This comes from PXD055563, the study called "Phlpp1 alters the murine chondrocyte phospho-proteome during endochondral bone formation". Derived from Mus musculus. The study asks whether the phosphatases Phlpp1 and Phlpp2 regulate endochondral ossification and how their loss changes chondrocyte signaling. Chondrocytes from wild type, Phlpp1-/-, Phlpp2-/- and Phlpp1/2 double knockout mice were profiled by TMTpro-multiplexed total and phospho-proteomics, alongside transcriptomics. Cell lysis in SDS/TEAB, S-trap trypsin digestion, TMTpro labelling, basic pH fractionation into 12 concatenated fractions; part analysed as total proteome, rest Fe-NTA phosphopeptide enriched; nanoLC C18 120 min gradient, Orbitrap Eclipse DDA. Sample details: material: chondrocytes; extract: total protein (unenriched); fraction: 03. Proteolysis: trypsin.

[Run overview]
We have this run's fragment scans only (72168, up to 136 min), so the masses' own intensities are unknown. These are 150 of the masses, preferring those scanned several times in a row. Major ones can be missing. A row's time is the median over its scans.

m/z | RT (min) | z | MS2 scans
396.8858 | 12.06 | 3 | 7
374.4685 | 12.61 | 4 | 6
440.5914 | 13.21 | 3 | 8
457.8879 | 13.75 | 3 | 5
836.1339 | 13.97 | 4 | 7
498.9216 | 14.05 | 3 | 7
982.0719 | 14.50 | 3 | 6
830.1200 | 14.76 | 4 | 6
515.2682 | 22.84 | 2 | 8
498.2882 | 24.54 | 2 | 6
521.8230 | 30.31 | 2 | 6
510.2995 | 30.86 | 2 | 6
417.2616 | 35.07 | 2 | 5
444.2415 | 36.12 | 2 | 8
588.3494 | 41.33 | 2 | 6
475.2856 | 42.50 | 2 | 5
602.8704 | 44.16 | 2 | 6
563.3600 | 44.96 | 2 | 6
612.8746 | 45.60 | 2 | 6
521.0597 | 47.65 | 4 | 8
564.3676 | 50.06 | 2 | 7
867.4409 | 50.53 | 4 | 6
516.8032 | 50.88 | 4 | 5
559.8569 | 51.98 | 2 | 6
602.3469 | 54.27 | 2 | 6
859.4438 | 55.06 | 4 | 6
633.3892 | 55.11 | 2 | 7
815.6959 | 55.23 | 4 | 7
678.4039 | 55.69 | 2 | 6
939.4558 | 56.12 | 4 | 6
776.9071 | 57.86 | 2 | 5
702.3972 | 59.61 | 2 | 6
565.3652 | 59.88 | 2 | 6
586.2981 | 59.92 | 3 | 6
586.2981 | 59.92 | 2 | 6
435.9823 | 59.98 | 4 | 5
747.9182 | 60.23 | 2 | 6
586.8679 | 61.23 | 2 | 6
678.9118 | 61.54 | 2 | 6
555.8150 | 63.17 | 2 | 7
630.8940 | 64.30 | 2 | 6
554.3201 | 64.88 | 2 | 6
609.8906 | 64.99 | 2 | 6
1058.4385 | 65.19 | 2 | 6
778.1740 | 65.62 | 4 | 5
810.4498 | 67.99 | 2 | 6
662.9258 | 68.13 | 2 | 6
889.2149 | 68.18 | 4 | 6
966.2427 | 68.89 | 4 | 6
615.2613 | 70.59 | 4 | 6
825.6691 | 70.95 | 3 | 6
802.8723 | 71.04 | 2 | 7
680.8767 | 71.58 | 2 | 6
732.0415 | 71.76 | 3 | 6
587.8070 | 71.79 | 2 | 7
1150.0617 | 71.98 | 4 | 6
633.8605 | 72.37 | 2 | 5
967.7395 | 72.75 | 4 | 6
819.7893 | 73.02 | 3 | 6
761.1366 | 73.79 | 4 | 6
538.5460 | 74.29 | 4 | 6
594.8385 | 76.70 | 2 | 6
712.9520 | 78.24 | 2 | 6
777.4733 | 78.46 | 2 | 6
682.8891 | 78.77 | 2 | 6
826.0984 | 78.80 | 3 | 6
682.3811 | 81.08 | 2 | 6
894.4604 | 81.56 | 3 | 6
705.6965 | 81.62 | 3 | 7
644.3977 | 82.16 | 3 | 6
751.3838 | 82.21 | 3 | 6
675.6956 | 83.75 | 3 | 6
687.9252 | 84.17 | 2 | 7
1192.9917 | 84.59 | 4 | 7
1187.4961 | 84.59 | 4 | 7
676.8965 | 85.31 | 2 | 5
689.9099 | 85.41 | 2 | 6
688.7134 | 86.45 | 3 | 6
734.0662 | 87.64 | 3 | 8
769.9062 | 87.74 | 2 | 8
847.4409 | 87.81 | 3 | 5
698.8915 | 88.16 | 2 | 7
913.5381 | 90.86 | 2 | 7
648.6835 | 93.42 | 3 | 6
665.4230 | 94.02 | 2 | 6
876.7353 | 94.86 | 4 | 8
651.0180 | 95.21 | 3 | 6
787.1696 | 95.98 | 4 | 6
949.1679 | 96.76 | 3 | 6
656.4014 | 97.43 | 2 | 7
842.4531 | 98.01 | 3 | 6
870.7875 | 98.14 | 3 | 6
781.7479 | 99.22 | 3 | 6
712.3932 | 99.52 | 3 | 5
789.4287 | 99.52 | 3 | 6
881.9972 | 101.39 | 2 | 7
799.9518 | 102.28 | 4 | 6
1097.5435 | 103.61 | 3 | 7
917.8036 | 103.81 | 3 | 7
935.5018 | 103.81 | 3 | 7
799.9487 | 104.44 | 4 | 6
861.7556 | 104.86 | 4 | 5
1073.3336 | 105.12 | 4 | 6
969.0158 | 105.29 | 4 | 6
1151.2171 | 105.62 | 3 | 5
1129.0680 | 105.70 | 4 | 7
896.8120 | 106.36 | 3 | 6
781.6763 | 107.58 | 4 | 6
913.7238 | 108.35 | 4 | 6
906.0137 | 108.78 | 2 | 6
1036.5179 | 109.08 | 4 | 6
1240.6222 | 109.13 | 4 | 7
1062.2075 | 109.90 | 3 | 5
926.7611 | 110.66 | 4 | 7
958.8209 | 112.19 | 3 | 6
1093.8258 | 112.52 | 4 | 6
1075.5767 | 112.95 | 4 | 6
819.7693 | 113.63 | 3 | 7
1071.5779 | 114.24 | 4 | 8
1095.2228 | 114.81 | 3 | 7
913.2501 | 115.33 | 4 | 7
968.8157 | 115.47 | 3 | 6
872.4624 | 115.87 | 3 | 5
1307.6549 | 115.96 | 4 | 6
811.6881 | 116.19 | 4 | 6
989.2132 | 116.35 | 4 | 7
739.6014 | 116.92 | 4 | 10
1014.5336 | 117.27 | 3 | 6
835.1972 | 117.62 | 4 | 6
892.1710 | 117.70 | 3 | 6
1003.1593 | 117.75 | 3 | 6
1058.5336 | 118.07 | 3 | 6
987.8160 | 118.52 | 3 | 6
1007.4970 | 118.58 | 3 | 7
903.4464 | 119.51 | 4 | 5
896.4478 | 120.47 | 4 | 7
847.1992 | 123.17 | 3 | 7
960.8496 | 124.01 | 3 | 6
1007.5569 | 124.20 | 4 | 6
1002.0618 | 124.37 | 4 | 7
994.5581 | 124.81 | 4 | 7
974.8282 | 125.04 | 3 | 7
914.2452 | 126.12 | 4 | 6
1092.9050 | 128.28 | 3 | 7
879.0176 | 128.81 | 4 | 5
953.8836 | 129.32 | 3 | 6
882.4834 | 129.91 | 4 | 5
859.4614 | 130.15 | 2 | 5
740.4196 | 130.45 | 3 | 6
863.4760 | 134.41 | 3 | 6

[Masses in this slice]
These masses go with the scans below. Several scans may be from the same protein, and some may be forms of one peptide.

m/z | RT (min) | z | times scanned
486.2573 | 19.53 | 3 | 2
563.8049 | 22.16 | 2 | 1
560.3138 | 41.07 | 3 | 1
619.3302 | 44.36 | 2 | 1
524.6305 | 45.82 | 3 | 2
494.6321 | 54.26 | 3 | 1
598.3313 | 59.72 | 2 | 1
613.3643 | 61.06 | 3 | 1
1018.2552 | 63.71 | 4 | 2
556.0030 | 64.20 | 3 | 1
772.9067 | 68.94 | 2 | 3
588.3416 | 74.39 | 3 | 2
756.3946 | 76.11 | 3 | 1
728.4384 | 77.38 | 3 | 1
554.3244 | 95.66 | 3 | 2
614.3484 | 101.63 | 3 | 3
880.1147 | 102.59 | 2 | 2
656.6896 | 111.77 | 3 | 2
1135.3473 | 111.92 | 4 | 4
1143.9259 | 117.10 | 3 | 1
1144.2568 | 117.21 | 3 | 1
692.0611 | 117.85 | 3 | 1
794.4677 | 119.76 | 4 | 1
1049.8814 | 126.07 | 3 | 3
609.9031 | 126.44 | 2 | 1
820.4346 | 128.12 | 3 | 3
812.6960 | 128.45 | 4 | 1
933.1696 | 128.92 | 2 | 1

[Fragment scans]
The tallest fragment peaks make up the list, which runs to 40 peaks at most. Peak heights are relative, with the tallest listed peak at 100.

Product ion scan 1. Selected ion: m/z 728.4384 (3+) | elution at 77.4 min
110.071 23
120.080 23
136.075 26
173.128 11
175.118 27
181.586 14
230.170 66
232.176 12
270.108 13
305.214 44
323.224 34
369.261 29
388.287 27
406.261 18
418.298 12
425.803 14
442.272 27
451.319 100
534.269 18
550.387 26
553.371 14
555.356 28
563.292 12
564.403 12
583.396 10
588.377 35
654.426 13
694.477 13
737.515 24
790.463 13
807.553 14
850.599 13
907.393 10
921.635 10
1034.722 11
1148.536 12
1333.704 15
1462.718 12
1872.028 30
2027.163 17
Suggested sequence: (tmtpro)-K(tmtpro)LPWQDQEVK(tmtpro) (90%)
Labelled peaks: 451.319 = y1, 305.214 = intact tag, 369.261 = b1^2, 550.387 = y2, 737.515 = b1, 1333.704 = y8, 425.803 = b2^2, 850.599 = b2, 790.463 = y4-NH3
Another precursor seems to contribute: (tmtpro)-K(tmtpro)ALLIQGSNDVEMR (3+, m/z 728.09): 175.118 = y1, 534.269 = y4, 907.393 = y8, 921.635 = b3, 1034.722 = b4, 1148.536 = y10

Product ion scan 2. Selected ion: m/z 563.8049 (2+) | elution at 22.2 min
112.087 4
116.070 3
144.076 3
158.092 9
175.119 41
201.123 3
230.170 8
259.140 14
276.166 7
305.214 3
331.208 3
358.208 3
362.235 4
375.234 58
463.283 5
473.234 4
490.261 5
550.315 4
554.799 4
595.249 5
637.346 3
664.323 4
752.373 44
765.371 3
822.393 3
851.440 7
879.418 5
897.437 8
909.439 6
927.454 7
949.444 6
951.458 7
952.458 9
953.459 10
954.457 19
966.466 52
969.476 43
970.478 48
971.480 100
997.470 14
Suggested sequence: (tmtpro)-GTSSDVTR (99%)
Labelled peaks: 375.234 = y3, 752.373 = b5, 175.119 = y1, 259.140 = y2-NH3, 158.092 = y1-NH3, 276.166 = y2, 851.440 = b6, 463.283 = b2, 490.261 = y4, 664.323 = y6, 550.315 = b3, 554.799 = precursor-H2O^2, 473.234 = y4-NH3, 112.087 = imm. R-NH3, 362.235 = b1, 637.346 = b4, 305.214 = intact tag, 358.208 = y3-NH3, 765.371 = y7

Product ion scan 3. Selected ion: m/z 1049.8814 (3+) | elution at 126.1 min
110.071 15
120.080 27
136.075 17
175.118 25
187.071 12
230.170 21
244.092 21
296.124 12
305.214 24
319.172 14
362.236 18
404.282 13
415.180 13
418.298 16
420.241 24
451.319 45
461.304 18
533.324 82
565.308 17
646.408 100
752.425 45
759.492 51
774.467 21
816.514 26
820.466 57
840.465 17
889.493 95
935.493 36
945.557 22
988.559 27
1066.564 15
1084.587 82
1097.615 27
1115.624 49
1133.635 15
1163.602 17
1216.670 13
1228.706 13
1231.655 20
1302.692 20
Suggested sequence: (tmtpro)-DILQDVLDADLSNEAFPFSTHQLVR (99%)
Labelled peaks: 646.408 = b3, 889.493 = b5, 533.324 = b2, 1084.587 = y9, 120.080 = imm. F, 988.559 = b6, 175.118 = y1, 420.241 = b1, 305.214 = intact tag, 774.467 = b4, 244.092 = internal QD, 1231.655 = y10, 1302.692 = y11, 840.465 = y7, 110.071 = imm. H, 1216.670 = b8, 415.180 = internal LDAD, 187.071 = internal DA

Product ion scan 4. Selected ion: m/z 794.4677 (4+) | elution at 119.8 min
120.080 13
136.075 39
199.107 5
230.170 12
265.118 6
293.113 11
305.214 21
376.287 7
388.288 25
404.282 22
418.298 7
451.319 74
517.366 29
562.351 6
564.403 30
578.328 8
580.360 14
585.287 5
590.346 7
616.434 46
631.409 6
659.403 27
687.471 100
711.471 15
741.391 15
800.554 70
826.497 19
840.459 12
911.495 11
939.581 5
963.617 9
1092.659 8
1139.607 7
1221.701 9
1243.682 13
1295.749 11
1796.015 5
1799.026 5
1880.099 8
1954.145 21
Suggested sequence: (tmtpro)-VLVALYEEPEK(tmtpro)PTSALDFLK(tmtpro) (99%)
Labelled peaks: 687.471 = b4, 451.319 = y1, 800.554 = b5, 616.434 = b3, 136.075 = imm. Y, 564.403 = y2, 517.366 = b2, 659.403 = internal PEK(tmtpro), 404.282 = b1, 305.214 = intact tag, 1954.145 = y12, 826.497 = y4, 711.471 = y3, 120.080 = imm. F, 1295.749 = y9, 293.113 = internal YE, 963.617 = b6, 1221.701 = b8, 1092.659 = b7, 1880.099 = b11, 376.287 = a1, 631.409 = internal K(tmtpro)PT, 562.351 = internal EK(tmtpro), 265.118 = internal YE-CO, 939.581 = y5, 199.107 = internal PT, 585.287 = internal PTSALD

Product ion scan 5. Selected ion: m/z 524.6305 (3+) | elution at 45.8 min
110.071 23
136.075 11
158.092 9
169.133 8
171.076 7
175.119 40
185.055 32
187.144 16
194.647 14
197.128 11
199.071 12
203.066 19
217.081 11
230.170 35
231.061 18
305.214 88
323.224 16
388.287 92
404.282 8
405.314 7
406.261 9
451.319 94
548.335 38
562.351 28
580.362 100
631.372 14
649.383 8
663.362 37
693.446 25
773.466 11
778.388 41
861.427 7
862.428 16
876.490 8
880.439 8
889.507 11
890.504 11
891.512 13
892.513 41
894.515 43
Suggested sequence: DDK(tmtpro)DTIEK(tmtpro) (99%)
Labelled peaks: 580.362 = y2, 451.319 = y1, 305.214 = intact tag, 778.388 = b4, 663.362 = b3, 562.351 = y2-H2O, 693.446 = y3, 203.066 = a2, 231.061 = b2, 631.372 = internal K(tmtpro)DT-H2O, 891.512 = y5-H2O, 649.383 = internal K(tmtpro)DT, 861.427 = b5-H2O

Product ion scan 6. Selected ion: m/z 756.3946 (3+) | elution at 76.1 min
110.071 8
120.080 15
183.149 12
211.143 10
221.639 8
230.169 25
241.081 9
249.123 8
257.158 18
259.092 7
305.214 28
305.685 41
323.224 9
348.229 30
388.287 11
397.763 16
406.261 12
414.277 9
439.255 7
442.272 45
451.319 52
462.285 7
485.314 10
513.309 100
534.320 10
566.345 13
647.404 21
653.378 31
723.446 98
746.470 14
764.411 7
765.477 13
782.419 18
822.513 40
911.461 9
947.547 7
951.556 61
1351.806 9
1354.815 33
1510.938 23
Suggested sequence: (tmtpro)-HAPLVEFEEEESDK(tmtpro) (99%)
Labelled peaks: 513.309 = b2, 723.446 = b4, 951.556 = b6, 451.319 = y1, 442.272 = b1, 305.685 = b3^2, 822.513 = b5, 653.378 = y3, 305.214 = intact tag, 257.158 = b2^2, 782.419 = y4, 120.080 = imm. F, 566.345 = y2, 183.149 = internal PL-CO, 485.314 = a2, 211.143 = internal PL, 241.081 = internal EE-H2O, 414.277 = a1, 911.461 = y5, 221.639 = b1^2, 110.071 = imm. H, 764.411 = y4-H2O, 439.255 = internal PLVE, 259.092 = internal EE
Another precursor seems to contribute: (tmtpro)-TQLVSNLK(tmtpro) (2+, m/z 755.98): 534.320 = b2, 647.404 = b3, 746.470 = b4, 765.477 = y4, 947.547 = b6

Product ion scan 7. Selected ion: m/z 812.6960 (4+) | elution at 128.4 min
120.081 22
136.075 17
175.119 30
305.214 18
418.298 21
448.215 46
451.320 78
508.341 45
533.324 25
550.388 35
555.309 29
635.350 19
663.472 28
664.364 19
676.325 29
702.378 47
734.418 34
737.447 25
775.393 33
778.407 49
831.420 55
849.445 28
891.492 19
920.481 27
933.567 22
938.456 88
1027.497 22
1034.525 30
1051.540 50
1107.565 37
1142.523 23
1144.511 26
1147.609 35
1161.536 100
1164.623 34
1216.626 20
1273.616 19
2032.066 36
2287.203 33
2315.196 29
Suggested sequence: (tmtpro)-IDMNLTDLLGELQRDPWPVTQGK(tmtpro) (99%)
Labelled peaks: 451.320 = y1, 778.407 = b4, 508.341 = y2, 1107.565 = b7, 2032.066 = b15, 2287.203 = a17, 2315.196 = b17, 737.447 = y4, 533.324 = b2, 933.567 = y6, 418.298 = b1, 664.364 = b3, 891.492 = b5, 305.214 = intact tag

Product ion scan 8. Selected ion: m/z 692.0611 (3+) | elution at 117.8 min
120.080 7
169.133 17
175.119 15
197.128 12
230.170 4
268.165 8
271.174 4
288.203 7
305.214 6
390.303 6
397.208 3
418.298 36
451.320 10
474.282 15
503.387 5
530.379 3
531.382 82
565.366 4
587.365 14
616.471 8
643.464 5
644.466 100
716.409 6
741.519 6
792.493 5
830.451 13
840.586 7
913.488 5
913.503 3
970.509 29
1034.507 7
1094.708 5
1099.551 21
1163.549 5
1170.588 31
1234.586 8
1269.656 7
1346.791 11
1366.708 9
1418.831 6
Suggested sequence: (tmtpro)-LLIPVAEGM(ox)NEIWLR (99%)
Labelled peaks: 644.466 = b3, 531.382 = b2, 418.298 = b1, 1170.588 = y10-CH4SO, 970.509 = y8-CH4SO, 1099.551 = y9-CH4SO, 169.133 = internal PV-CO, 474.282 = y3, 175.119 = y1, 587.365 = y4, 830.451 = y6, 197.128 = internal PV, 1366.708 = y12-CH4SO, 1234.586 = y10, 268.165 = internal PVA, 616.471 = a3, 840.586 = b5, 1269.656 = y11-CH4SO, 288.203 = y2, 1034.507 = y8, 305.214 = intact tag, 390.303 = a1, 741.519 = b4, 716.409 = y5, 1163.549 = y9, 913.488 = y7-CH4SO, 503.387 = a2, 271.174 = y2-NH3, 397.208 = internal PVAE

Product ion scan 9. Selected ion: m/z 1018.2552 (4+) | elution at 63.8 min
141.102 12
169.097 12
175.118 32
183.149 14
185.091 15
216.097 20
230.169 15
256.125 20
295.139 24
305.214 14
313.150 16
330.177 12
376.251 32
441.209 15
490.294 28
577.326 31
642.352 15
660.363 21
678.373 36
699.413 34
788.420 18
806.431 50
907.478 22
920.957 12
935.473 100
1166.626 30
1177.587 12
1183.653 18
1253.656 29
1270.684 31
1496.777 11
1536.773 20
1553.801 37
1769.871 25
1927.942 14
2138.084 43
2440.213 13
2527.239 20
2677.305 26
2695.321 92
Suggested sequence: (tmtpro)-ANSTQEPSQQPASSGASPLSASEGPESPGSSRPSVAGLR (99%)
Labelled peaks: 935.473 = b6, 2695.321 = y29, 806.431 = b5, 2138.084 = y22, 1553.801 = y16, 678.373 = b4, 699.413 = y7, 376.251 = b1, 175.118 = y1, 577.326 = b3, 1270.684 = y13, 1166.626 = y12-NH3, 1253.656 = y13-NH3, 490.294 = b2, 2677.305 = y29-H2O, 1769.871 = y18, 295.139 = internal PSQ-H2O, 907.478 = a6, 660.363 = b4-H2O, 2527.239 = y27, 1536.773 = y16-NH3, 216.097 = internal SQ, 1183.653 = y12, 788.420 = b5-H2O, 313.150 = internal PSQ, 441.209 = internal PSQQ, 185.091 = internal PS, 1927.942 = y20, 305.214 = intact tag, 2440.213 = y26, 920.957 = y19^2, 141.102 = internal PA-CO, 169.097 = internal PA, 1496.777 = y15

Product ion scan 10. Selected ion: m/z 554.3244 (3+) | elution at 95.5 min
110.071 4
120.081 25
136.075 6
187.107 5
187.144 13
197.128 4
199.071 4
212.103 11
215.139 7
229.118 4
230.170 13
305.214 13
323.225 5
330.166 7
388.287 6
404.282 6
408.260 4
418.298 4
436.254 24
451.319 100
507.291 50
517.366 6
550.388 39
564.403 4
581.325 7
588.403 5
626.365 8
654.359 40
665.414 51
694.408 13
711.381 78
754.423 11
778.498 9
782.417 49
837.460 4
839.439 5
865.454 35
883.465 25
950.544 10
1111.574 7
Suggested sequence: (tmtpro)-MAFGATLDVK(tmtpro) (99%)
Labelled peaks: 451.319 = y1, 711.381 = b4, 665.414 = y3, 507.291 = b2, 782.417 = b5, 654.359 = b3, 550.388 = y2, 865.454 = b6-H2O, 883.465 = b6, 120.081 = imm. F, 436.254 = b1, 305.214 = intact tag, 187.144 = internal TL-CO, 754.423 = a5, 778.498 = y4, 626.365 = a3, 330.166 = internal TLD, 215.139 = internal TL, 1111.574 = b8, 229.118 = internal LD, 408.260 = a1, 197.128 = internal TL-H2O

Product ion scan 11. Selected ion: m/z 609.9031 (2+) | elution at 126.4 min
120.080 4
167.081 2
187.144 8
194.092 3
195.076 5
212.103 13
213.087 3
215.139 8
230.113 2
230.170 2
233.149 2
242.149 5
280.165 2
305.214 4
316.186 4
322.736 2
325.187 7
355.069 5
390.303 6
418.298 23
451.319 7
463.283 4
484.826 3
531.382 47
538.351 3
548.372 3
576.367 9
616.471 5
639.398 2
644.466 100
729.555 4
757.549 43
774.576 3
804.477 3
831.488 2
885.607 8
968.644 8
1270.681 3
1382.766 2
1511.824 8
Suggested sequence: (tmtpro)-ILLLQTLT (98%)
Labelled peaks: 644.466 = b3, 531.382 = b2, 757.549 = b4, 418.298 = b1, 212.103 = internal QT-H2O, 885.607 = b5, 968.644 = b6-H2O, 215.139 = y2-H2O, 390.303 = a1, 616.471 = a3, 242.149 = internal LQ, 305.214 = intact tag, 729.555 = a4, 316.186 = y3-H2O, 233.149 = y2, 230.113 = internal QT

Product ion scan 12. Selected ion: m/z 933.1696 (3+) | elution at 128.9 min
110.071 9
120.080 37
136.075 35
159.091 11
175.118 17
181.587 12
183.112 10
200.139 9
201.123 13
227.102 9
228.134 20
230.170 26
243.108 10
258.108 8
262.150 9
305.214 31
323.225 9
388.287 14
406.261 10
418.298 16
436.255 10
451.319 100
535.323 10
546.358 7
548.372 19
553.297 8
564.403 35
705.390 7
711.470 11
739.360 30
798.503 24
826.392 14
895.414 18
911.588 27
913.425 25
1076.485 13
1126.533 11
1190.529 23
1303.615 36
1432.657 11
Suggested sequence: (tmtpro)-TM(ox)ADSSYNLEVQNILSFLK(tmtpro) (99%)
Labelled peaks: 451.319 = y1, 120.080 = imm. F, 1303.615 = b9, 136.075 = imm. Y, 564.403 = y2, 305.214 = intact tag, 739.360 = b4, 911.588 = y5, 913.425 = b6, 798.503 = y4, 1190.529 = b8, 228.134 = internal NL, 895.414 = b6-H2O, 826.392 = b5, 1076.485 = b7, 201.123 = internal LS, 1432.657 = b10, 711.470 = y3, 1126.533 = b8-CH4SO, 406.261 = b1, 243.108 = internal QN, 183.112 = internal LS-H2O, 200.139 = internal NL-CO, 553.297 = b2

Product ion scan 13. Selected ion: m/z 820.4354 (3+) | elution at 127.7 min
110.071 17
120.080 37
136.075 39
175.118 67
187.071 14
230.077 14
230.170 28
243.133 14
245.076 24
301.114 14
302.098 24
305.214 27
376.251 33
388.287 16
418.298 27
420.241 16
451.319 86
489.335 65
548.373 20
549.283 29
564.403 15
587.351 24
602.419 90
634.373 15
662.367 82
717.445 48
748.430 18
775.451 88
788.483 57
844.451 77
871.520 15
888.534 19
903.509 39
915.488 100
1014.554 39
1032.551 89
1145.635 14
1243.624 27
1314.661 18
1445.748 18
Suggested sequence: (tmtpro)-ALIN(deam)ADELANDVAGAEALLDR (99%)
Labelled peaks: 915.488 = y9, 602.419 = b3, 1032.551 = b7, 844.451 = y8, 175.118 = y1, 489.335 = b2, 788.483 = b5, 717.445 = b4, 903.509 = b6, 1014.554 = y10, 376.251 = b1, 1243.624 = y12, 305.214 = intact tag, 245.076 = internal DE, 587.351 = y5, 302.098 = internal N(deam)AD, 1314.661 = y13, 1445.748 = b11, 1145.635 = b8, 230.077 = internal ND, 187.071 = internal N(deam)A, 243.133 = internal EL, 301.114 = internal AND

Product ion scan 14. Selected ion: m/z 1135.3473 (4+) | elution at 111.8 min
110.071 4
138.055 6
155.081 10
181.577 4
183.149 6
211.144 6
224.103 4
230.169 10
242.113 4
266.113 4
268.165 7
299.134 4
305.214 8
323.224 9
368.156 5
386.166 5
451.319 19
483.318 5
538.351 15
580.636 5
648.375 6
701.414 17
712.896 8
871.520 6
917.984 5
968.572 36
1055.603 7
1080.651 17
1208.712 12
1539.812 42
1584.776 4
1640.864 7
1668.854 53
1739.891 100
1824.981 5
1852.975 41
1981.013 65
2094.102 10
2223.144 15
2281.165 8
Suggested sequence: (tmtpro)-K(tmtpro)LDDQSEDEALELEGPLIMPGSGSIYSSPGLYSK(tmtpro) (90%)
Labelled peaks: 1739.891 = b10, 1668.854 = b9, 1539.812 = b8, 1852.975 = b11, 968.572 = y6, 451.319 = y1, 1080.651 = b4, 701.414 = y3, 538.351 = y2, 1208.712 = b5, 155.081 = internal GP, 2281.165 = b15, 305.214 = intact tag, 712.896 = b7^2, 1640.864 = a9, 268.165 = internal GPL, 1055.603 = y7, 211.144 = internal PL, 648.375 = b6^2, 183.149 = internal PL-CO, 871.520 = y5, 1824.981 = a11, 386.166 = internal PGSGS, 483.318 = b3^2, 917.984 = b11-H2O^2, 224.103 = internal PGS-H2O, 299.134 = internal PGSG, 242.113 = internal PGS

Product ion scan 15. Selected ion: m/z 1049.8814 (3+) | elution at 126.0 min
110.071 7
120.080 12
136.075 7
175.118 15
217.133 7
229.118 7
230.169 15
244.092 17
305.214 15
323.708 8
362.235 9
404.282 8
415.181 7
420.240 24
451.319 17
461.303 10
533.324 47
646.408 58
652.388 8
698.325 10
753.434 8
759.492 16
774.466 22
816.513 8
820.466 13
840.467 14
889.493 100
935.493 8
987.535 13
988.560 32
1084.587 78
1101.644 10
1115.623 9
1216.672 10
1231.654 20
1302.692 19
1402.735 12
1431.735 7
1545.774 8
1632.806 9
The same precursor as scan 3 and at about the same time. Shared peaks include scan 3's b5, b6, b8, y1, y7, y9, y10 and y11.
Suggested sequence: (tmtpro)-DILQDVLDADLSNEAFPFSTHQLVR (99%)
Labelled peaks: 889.493 = b5, 1084.587 = y9, 646.408 = b3, 533.324 = b2, 988.560 = b6, 420.240 = b1, 774.466 = b4, 1231.654 = y10, 1302.692 = y11, 244.092 = internal QD, 175.118 = y1, 305.214 = intact tag, 840.467 = y7, 987.535 = y8, 120.080 = imm. F, 1402.735 = b10, 1101.644 = b7, 698.325 = internal PFSTHQ, 1216.672 = b8, 1632.806 = y14, 753.434 = y6, 652.388 = y5, 1545.774 = y13, 415.181 = internal LDAD, 110.071 = imm. H, 229.118 = internal LD, 1431.735 = y12

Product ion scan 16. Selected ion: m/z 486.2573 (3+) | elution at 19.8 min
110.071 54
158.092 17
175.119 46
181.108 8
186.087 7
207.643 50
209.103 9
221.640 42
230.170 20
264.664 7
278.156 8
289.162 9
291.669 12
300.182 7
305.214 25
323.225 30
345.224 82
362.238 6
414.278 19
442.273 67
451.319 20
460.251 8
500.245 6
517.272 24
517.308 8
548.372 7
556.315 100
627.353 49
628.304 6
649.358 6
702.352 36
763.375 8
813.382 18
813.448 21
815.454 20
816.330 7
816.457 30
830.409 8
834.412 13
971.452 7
Suggested sequence: (tmtpro)-HNAQGQGN(deam)GLR (99%)
Labelled peaks: 556.315 = b2, 345.224 = y3, 442.273 = b1, 110.071 = imm. H, 627.353 = b3, 175.119 = y1, 221.640 = b1^2, 702.352 = y7, 305.214 = intact tag, 517.272 = y5, 414.278 = a1, 813.382 = y8-NH3, 158.092 = y1-NH3, 460.251 = y4, 830.409 = y8, 186.087 = internal NA, 500.245 = y5-NH3, 628.304 = y6-NH3

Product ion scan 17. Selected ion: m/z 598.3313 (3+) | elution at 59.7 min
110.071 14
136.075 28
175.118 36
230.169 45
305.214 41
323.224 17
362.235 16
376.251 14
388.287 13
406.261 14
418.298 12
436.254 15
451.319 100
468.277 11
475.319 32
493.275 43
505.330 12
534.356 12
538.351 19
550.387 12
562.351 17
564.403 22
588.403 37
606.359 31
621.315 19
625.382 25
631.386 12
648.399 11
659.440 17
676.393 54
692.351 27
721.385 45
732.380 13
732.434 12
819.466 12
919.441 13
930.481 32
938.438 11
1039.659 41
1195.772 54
Suggested sequence: (tmtpro)-TVGNVSPTAQMVQR picked at isotope +1 (90%)
Labelled peaks: 676.393 = b4, 305.214 = intact tag, 175.118 = y1, 930.481 = y8, 562.351 = b3, 406.261 = b1, 732.380 = y6, 534.356 = a3, 505.330 = b2, 648.399 = a4

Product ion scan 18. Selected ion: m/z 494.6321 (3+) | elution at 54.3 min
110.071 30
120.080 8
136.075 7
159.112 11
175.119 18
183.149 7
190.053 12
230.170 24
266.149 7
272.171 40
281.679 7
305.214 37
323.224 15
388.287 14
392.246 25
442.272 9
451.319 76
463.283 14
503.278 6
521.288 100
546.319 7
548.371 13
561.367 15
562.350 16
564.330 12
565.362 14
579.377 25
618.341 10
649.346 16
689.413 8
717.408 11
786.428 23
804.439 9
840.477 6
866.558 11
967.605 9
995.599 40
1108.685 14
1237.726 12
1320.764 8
Suggested sequence: (tmtpro)-SEPVSVQK(tmtpro) (99%)
Labelled peaks: 521.288 = b2, 451.319 = y1, 305.214 = intact tag, 392.246 = b1, 579.377 = y2, 786.428 = b5-H2O, 562.350 = y2-NH3, 561.367 = y2-H2O, 717.408 = b4, 618.341 = b3, 804.439 = b5, 689.413 = a4, 281.679 = y2-NH3^2, 503.278 = b2-H2O

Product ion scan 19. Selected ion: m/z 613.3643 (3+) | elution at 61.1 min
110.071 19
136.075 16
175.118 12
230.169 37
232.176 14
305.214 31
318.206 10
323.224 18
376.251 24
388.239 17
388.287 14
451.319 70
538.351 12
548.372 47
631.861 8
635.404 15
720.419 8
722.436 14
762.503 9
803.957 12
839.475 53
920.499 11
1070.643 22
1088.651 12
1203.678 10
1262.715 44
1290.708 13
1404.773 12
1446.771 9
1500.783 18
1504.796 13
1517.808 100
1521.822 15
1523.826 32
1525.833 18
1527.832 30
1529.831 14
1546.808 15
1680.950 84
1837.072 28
Suggested sequence: (tmtpro)-APRPFGSVSSPK(tmtpro) (90%)
Labelled peaks: 451.319 = y1, 548.372 = y2, 1262.715 = a10, 305.214 = intact tag, 376.251 = b1, 635.404 = y3, 722.436 = y4, 1290.708 = b10, 318.206 = y3^2, 1203.678 = b9

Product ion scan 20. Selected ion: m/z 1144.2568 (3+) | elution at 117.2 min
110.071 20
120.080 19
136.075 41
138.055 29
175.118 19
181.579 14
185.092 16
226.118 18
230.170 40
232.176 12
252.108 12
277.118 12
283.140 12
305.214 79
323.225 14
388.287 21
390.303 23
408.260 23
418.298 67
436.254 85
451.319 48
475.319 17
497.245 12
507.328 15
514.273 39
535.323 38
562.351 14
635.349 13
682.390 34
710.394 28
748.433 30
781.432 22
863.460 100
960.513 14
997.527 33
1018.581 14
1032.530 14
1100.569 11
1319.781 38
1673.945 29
Suggested sequence: (tmtpro)-IC(cam)GLDPSSTLGIYFEVVNQHNAPVPQGGR picked at isotope +1 (90%)
Labelled peaks: 863.460 = b5, 305.214 = intact tag, 418.298 = b1, 136.075 = imm. Y, 514.273 = y5, 748.433 = b4, 710.394 = y7, 390.303 = a1, 781.432 = y8, 110.071 = imm. H, 120.080 = imm. F, 175.118 = y1, 226.118 = internal PQ, 185.092 = internal PS, 1032.530 = y10, 960.513 = b6, 635.349 = b3, 283.140 = internal NAP, 497.245 = y5-NH3, 252.108 = internal HN, 277.118 = internal FE

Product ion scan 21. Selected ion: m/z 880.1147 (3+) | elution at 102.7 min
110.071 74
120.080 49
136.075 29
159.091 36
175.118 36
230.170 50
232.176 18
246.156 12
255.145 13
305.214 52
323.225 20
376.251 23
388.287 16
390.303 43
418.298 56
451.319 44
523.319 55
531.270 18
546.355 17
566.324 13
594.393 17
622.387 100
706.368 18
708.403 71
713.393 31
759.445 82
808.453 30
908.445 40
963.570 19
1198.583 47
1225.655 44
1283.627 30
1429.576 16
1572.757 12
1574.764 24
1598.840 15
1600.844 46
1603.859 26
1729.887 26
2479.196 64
Suggested sequence: (tmtpro)-LQSC(cam)DLFDEFDRVPC(cam)K(tmtpro) picked at isotope +1 (99%)
Labelled peaks: 708.403 = y3, 418.298 = b1, 305.214 = intact tag, 120.080 = imm. F, 451.319 = y1, 1225.655 = y7, 390.303 = a1, 908.445 = b5, 1283.627 = b8, 1729.887 = y11, 963.570 = y5, 546.355 = b2

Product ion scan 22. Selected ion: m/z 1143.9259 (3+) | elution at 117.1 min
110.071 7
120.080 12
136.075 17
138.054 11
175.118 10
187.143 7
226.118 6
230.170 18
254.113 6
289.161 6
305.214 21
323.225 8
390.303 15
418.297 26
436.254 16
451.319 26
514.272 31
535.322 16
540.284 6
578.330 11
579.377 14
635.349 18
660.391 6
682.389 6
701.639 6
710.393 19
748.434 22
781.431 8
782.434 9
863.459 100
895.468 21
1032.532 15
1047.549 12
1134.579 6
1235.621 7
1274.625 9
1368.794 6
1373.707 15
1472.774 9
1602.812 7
Suggested sequence: (tmtpro)-IC(cam)GLDPSSTLGIYFEVVNQHNAPVPQGGR (99%)
Labelled peaks: 863.459 = b5, 514.272 = y5, 418.297 = b1, 748.434 = b4, 895.468 = y9, 305.214 = intact tag, 710.393 = y7, 635.349 = b3, 136.075 = imm. Y, 1032.532 = y10, 390.303 = a1, 1373.707 = y13, 120.080 = imm. F, 1047.549 = b7, 578.330 = b2, 175.118 = y1, 1274.625 = y12, 1472.774 = y14, 781.431 = y8, 1235.621 = b9, 110.071 = imm. H, 226.118 = internal PQ, 1134.579 = b8, 289.161 = y3

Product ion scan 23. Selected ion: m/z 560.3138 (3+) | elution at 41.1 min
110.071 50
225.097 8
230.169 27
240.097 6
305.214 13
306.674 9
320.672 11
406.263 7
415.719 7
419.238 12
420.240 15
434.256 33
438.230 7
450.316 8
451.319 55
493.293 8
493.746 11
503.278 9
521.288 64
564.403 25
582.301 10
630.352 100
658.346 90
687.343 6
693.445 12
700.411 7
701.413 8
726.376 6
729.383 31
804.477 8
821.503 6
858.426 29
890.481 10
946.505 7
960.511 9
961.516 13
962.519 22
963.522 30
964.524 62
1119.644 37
Suggested sequence: (tmtpro)-ESHAEQELK(tmtpro) (99%)
Labelled peaks: 630.352 = a3, 658.346 = b3, 521.288 = b2, 451.319 = y1, 110.071 = imm. H, 434.256 = b1, 729.383 = b4, 858.426 = b5, 564.403 = y2, 305.214 = intact tag, 693.445 = y3, 320.672 = b3-H2O^2, 493.746 = b6^2, 503.278 = b2-H2O, 493.293 = a2, 804.477 = y4-NH3, 225.097 = internal SH, 406.263 = a1, 821.503 = y4

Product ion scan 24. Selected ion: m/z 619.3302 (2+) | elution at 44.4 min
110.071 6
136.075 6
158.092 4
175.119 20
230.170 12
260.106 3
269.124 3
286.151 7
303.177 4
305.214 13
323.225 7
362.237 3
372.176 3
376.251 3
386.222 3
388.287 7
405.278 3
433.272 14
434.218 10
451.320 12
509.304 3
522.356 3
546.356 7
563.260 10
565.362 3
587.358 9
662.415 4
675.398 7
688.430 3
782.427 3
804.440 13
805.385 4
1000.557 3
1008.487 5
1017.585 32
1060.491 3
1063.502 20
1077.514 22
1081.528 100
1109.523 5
Suggested sequence: (tmtpro)-QIEEMQR (99%)
Labelled peaks: 175.119 = y1, 433.272 = b1, 305.214 = intact tag, 804.440 = b4, 563.260 = y4, 434.218 = y3, 546.356 = b2, 675.398 = b3, 286.151 = y2-NH3, 805.385 = y6, 158.092 = y1-NH3, 303.177 = y2, 372.176 = internal IEE, 405.278 = a1

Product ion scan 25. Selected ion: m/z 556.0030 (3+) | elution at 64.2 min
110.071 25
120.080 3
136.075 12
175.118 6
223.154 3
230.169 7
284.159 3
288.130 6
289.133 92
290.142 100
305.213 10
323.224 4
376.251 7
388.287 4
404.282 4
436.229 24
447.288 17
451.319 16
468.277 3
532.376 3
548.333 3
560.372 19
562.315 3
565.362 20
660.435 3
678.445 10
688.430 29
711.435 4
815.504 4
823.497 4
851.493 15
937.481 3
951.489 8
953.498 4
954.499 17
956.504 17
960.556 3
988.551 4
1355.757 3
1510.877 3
Suggested sequence: (tmtpro)-AALQYHINK(tmtpro) (99%)
Labelled peaks: 688.430 = b4, 110.071 = imm. H, 565.362 = y2, 560.372 = b3, 447.288 = b2, 451.319 = y1, 851.493 = b5, 136.075 = imm. Y, 678.445 = y3, 305.213 = intact tag, 376.251 = b1, 988.551 = b6, 823.497 = a5, 815.504 = y4, 532.376 = a3, 548.333 = y2-NH3, 660.435 = y3-H2O, 960.556 = a6

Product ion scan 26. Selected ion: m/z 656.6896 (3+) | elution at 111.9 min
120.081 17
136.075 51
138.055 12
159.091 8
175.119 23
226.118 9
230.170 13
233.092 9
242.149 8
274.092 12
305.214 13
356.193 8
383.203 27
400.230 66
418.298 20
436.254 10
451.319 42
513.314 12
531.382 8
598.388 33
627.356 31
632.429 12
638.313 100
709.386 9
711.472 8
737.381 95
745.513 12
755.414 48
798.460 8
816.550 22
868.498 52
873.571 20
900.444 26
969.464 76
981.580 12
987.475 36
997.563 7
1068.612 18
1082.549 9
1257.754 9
Suggested sequence: (tmtpro)-MSDVYSILQNIPQR (99%)
Labelled peaks: 638.313 = b3, 737.381 = b4, 969.464 = b6-H2O, 400.230 = y3, 868.498 = y7, 136.075 = imm. Y, 755.414 = y6, 987.475 = b6, 627.356 = y5, 383.203 = y3-NH3, 900.444 = b5, 175.119 = y1, 1068.612 = y9, 305.214 = intact tag, 981.580 = y8, 513.314 = y4, 436.254 = b1, 709.386 = a4, 226.118 = internal PQ, 1082.549 = b7-H2O, 242.149 = internal LQ, 356.193 = internal LQN

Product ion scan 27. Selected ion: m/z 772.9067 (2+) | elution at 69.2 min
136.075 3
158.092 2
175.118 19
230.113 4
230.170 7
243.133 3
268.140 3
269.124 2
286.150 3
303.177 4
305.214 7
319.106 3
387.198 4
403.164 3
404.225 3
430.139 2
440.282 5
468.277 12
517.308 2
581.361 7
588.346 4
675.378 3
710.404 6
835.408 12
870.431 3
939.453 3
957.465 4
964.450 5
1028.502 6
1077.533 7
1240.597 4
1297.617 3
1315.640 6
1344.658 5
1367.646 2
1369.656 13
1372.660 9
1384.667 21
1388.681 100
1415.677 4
Suggested sequence: (tmtpro)-YLEC(cam)SALTQR (99%)
Labelled peaks: 175.118 = y1, 468.277 = b1, 835.408 = y7, 581.361 = b2, 305.214 = intact tag, 1077.533 = y9, 710.404 = b3, 1028.502 = b6, 440.282 = a1, 964.450 = y8, 957.465 = b5, 387.198 = y3-NH3, 303.177 = y2, 588.346 = y5, 404.225 = y3, 286.150 = y2-NH3, 675.378 = y6, 319.106 = internal C(cam)SA, 403.164 = internal LEC(cam), 136.075 = imm. Y, 870.431 = b4, 939.453 = b5-H2O, 517.308 = y4, 158.092 = y1-NH3

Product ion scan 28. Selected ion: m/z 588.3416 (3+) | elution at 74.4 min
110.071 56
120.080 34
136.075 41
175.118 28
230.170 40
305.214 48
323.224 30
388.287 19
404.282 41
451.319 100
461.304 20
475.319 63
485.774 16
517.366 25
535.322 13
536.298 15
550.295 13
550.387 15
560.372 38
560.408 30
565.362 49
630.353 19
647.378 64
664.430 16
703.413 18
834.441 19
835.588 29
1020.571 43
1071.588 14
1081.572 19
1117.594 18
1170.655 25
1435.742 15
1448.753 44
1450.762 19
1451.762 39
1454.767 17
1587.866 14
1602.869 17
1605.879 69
Suggested sequence: (tmtpro)-RADFGFTVNK(tmtpro) (90%)
Labelled peaks: 451.319 = y1, 647.378 = b3, 565.362 = y2, 305.214 = intact tag, 120.080 = imm. F, 1081.572 = b7-H2O, 630.353 = b3-NH3, 834.441 = b5-NH3, 664.430 = y3, 550.295 = b7^2

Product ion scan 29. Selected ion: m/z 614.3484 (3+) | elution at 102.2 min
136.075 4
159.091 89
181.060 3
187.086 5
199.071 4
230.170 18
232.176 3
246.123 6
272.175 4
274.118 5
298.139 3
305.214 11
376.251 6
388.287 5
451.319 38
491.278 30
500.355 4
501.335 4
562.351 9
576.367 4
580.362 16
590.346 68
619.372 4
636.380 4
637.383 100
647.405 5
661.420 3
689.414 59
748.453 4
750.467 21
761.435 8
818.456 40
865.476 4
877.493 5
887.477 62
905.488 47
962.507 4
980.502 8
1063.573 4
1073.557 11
Suggested sequence: (tmtpro)-ADVVESWIGEK(tmtpro) (99%)
Labelled peaks: 637.383 = y3, 159.091 = imm. W, 590.346 = b3, 887.477 = b6-H2O, 689.414 = b4, 905.488 = b6, 818.456 = b5, 451.319 = y1, 491.278 = b2, 750.467 = y4, 580.362 = y2, 1073.557 = b7-H2O, 305.214 = intact tag, 562.351 = a3, 376.251 = b1, 246.123 = internal SW-CO, 274.118 = internal SW, 877.493 = a6, 619.372 = y3-H2O, 661.420 = a4

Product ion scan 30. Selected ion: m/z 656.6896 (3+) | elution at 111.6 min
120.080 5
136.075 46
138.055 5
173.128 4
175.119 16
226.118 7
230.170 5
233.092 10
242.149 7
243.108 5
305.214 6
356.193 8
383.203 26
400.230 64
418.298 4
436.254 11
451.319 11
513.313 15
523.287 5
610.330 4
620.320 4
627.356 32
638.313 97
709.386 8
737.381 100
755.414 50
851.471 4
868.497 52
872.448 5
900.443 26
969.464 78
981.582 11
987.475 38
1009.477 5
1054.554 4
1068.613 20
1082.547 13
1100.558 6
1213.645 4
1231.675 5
The same precursor as scan 26 and at about the same time. Recurring here: scan 26's y1, y3, y4, y5, y6, y7, y8 and y9.
Suggested sequence: (tmtpro)-MSDVYSILQNIPQR (99%)
Labelled peaks: 737.381 = b4, 638.313 = b3, 969.464 = b6-H2O, 400.230 = y3, 868.497 = y7, 755.414 = y6, 136.075 = imm. Y, 987.475 = b6, 627.356 = y5, 900.443 = b5, 383.203 = y3-NH3, 1068.613 = y9, 175.119 = y1, 513.313 = y4, 1082.547 = b7-H2O, 981.582 = y8, 436.254 = b1, 356.193 = internal LQN, 709.386 = a4, 226.118 = internal PQ, 242.149 = internal LQ, 1100.558 = b7, 305.214 = intact tag, 523.287 = b2, 243.108 = internal QN, 1231.675 = y10, 872.448 = a5, 1213.645 = b8, 851.471 = y7-NH3

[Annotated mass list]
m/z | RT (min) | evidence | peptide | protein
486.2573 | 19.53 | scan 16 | (tmtpro)-HNAQGQGN(deam)GLR | Ppm1a
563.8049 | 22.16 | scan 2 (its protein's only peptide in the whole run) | (tmtpro)-GTSSDVTR | Tpcn1 (rests on one peptide)
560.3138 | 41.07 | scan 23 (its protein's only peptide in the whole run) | (tmtpro)-ESHAEQELK(tmtpro) | Loxl4 (rests on one peptide)
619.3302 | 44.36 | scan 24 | (tmtpro)-QIEEMQR | Ext2
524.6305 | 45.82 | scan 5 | DDK(tmtpro)DTIEK(tmtpro) | Rac1 (or a close relative)
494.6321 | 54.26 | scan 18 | (tmtpro)-SEPVSVQK(tmtpro) | Pdlim5
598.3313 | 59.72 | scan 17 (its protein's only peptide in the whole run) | (tmtpro)-TVGNVSPTAQMVQR picked at isotope +1 | Rbm7 (rests on one peptide)
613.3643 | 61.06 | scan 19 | (tmtpro)-APRPFGSVSSPK(tmtpro) | Pdlim5
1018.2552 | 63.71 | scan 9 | (tmtpro)-ANSTQEPSQQPASSGASPLSASEGPESPGSSRPSVAGLR | Pdlim5
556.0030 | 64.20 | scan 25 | (tmtpro)-AALQYHINK(tmtpro) | Fermt2 (or a close relative)
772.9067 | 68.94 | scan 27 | (tmtpro)-YLEC(cam)SALTQR | Rac1 (or a close relative)
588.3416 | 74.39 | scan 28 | (tmtpro)-RADFGFTVNK(tmtpro) | Sardh
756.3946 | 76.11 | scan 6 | (tmtpro)-HAPLVEFEEEESDK(tmtpro) | Mccc1
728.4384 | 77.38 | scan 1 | (tmtpro)-K(tmtpro)LPWQDQEVK(tmtpro) | Upf2
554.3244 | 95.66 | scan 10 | (tmtpro)-MAFGATLDVK(tmtpro) | Sec23b
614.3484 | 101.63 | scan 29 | (tmtpro)-ADVVESWIGEK(tmtpro) | Sptan1 (or a close relative)
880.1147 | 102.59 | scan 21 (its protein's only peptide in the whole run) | (tmtpro)-LQSC(cam)DLFDEFDRVPC(cam)K(tmtpro) picked at isotope +1 | St3gal6 (rests on one peptide)
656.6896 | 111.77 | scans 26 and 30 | (tmtpro)-MSDVYSILQNIPQR | Ext2
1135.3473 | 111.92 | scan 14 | (tmtpro)-K(tmtpro)LDDQSEDEALELEGPLIMPGSGSIYSSPGLYSK(tmtpro) | Fermt2
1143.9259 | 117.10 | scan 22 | (tmtpro)-IC(cam)GLDPSSTLGIYFEVVNQHNAPVPQGGR | Sec23b
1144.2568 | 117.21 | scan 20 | (tmtpro)-IC(cam)GLDPSSTLGIYFEVVNQHNAPVPQGGR picked at isotope +1 | Sec23b
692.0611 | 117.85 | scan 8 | (tmtpro)-LLIPVAEGM(ox)NEIWLR | Fermt2
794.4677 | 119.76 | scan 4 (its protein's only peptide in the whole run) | (tmtpro)-VLVALYEEPEK(tmtpro)PTSALDFLK(tmtpro) | Mycbp (rests on one peptide)
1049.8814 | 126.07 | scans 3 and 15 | (tmtpro)-DILQDVLDADLSNEAFPFSTHQLVR | Sardh
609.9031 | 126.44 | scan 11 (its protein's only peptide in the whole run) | (tmtpro)-ILLLQTLT | Ints10 (rests on one peptide)
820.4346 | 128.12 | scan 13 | (tmtpro)-ALIN(deam)ADELANDVAGAEALLDR | Sptan1
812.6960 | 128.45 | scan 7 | (tmtpro)-IDMNLTDLLGELQRDPWPVTQGK(tmtpro) | Sec23b
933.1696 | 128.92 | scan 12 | (tmtpro)-TM(ox)ADSSYNLEVQNILSFLK(tmtpro) | Fermt2

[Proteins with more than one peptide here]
- Scans 3, 15 and 28: 2 peptides of Sarcosine dehydrogenase, mitochondrial (Sardh, Q99LB7). These scans cover residues 693-717 and 855-864 of its 919 residues.
- Scans 5 and 27: 2 peptides of Ras-related C3 botulinum toxin substrate 1 (Rac1, P63001). These scans cover residues 121-128 and 154-163 of its 192 residues. Each could also come from a close relative.
- Scans 7, 10, 20 and 22: 3 peptides of Protein transport protein Sec23B (Sec23b, Q9D662). These scans cover residues 238-260, 402-411 and 450-478 of its 767 residues.
- Scans 8, 12, 14 and 25: 4 peptides of Fermitin family homolog 2 (Fermt2, Q8CIB5). These scans cover residues 154-187, 318-326, 443-457 and 479-497 of its 680 residues. 1 of the peptides could also come from a close relative.
- Scans 9, 18 and 19: 3 peptides of PDZ and LIM domain protein 5 (Pdlim5, Q8CI51). These scans cover residues 90-97, 128-139 and 306-344 of its 591 residues.
- Scans 13 and 29: 2 peptides of Spectrin alpha chain, non-erythrocytic 1 (Sptan1, P16546). These scans cover residues 382-402 and 1985-1995 of its 2472 residues. 1 of the peptides could also come from a close relative.
- Scans 24, 26 and 30: 2 peptides of Exostosin-2 (Ext2, P70428). These scans cover residues 370-390 of its 718 residues.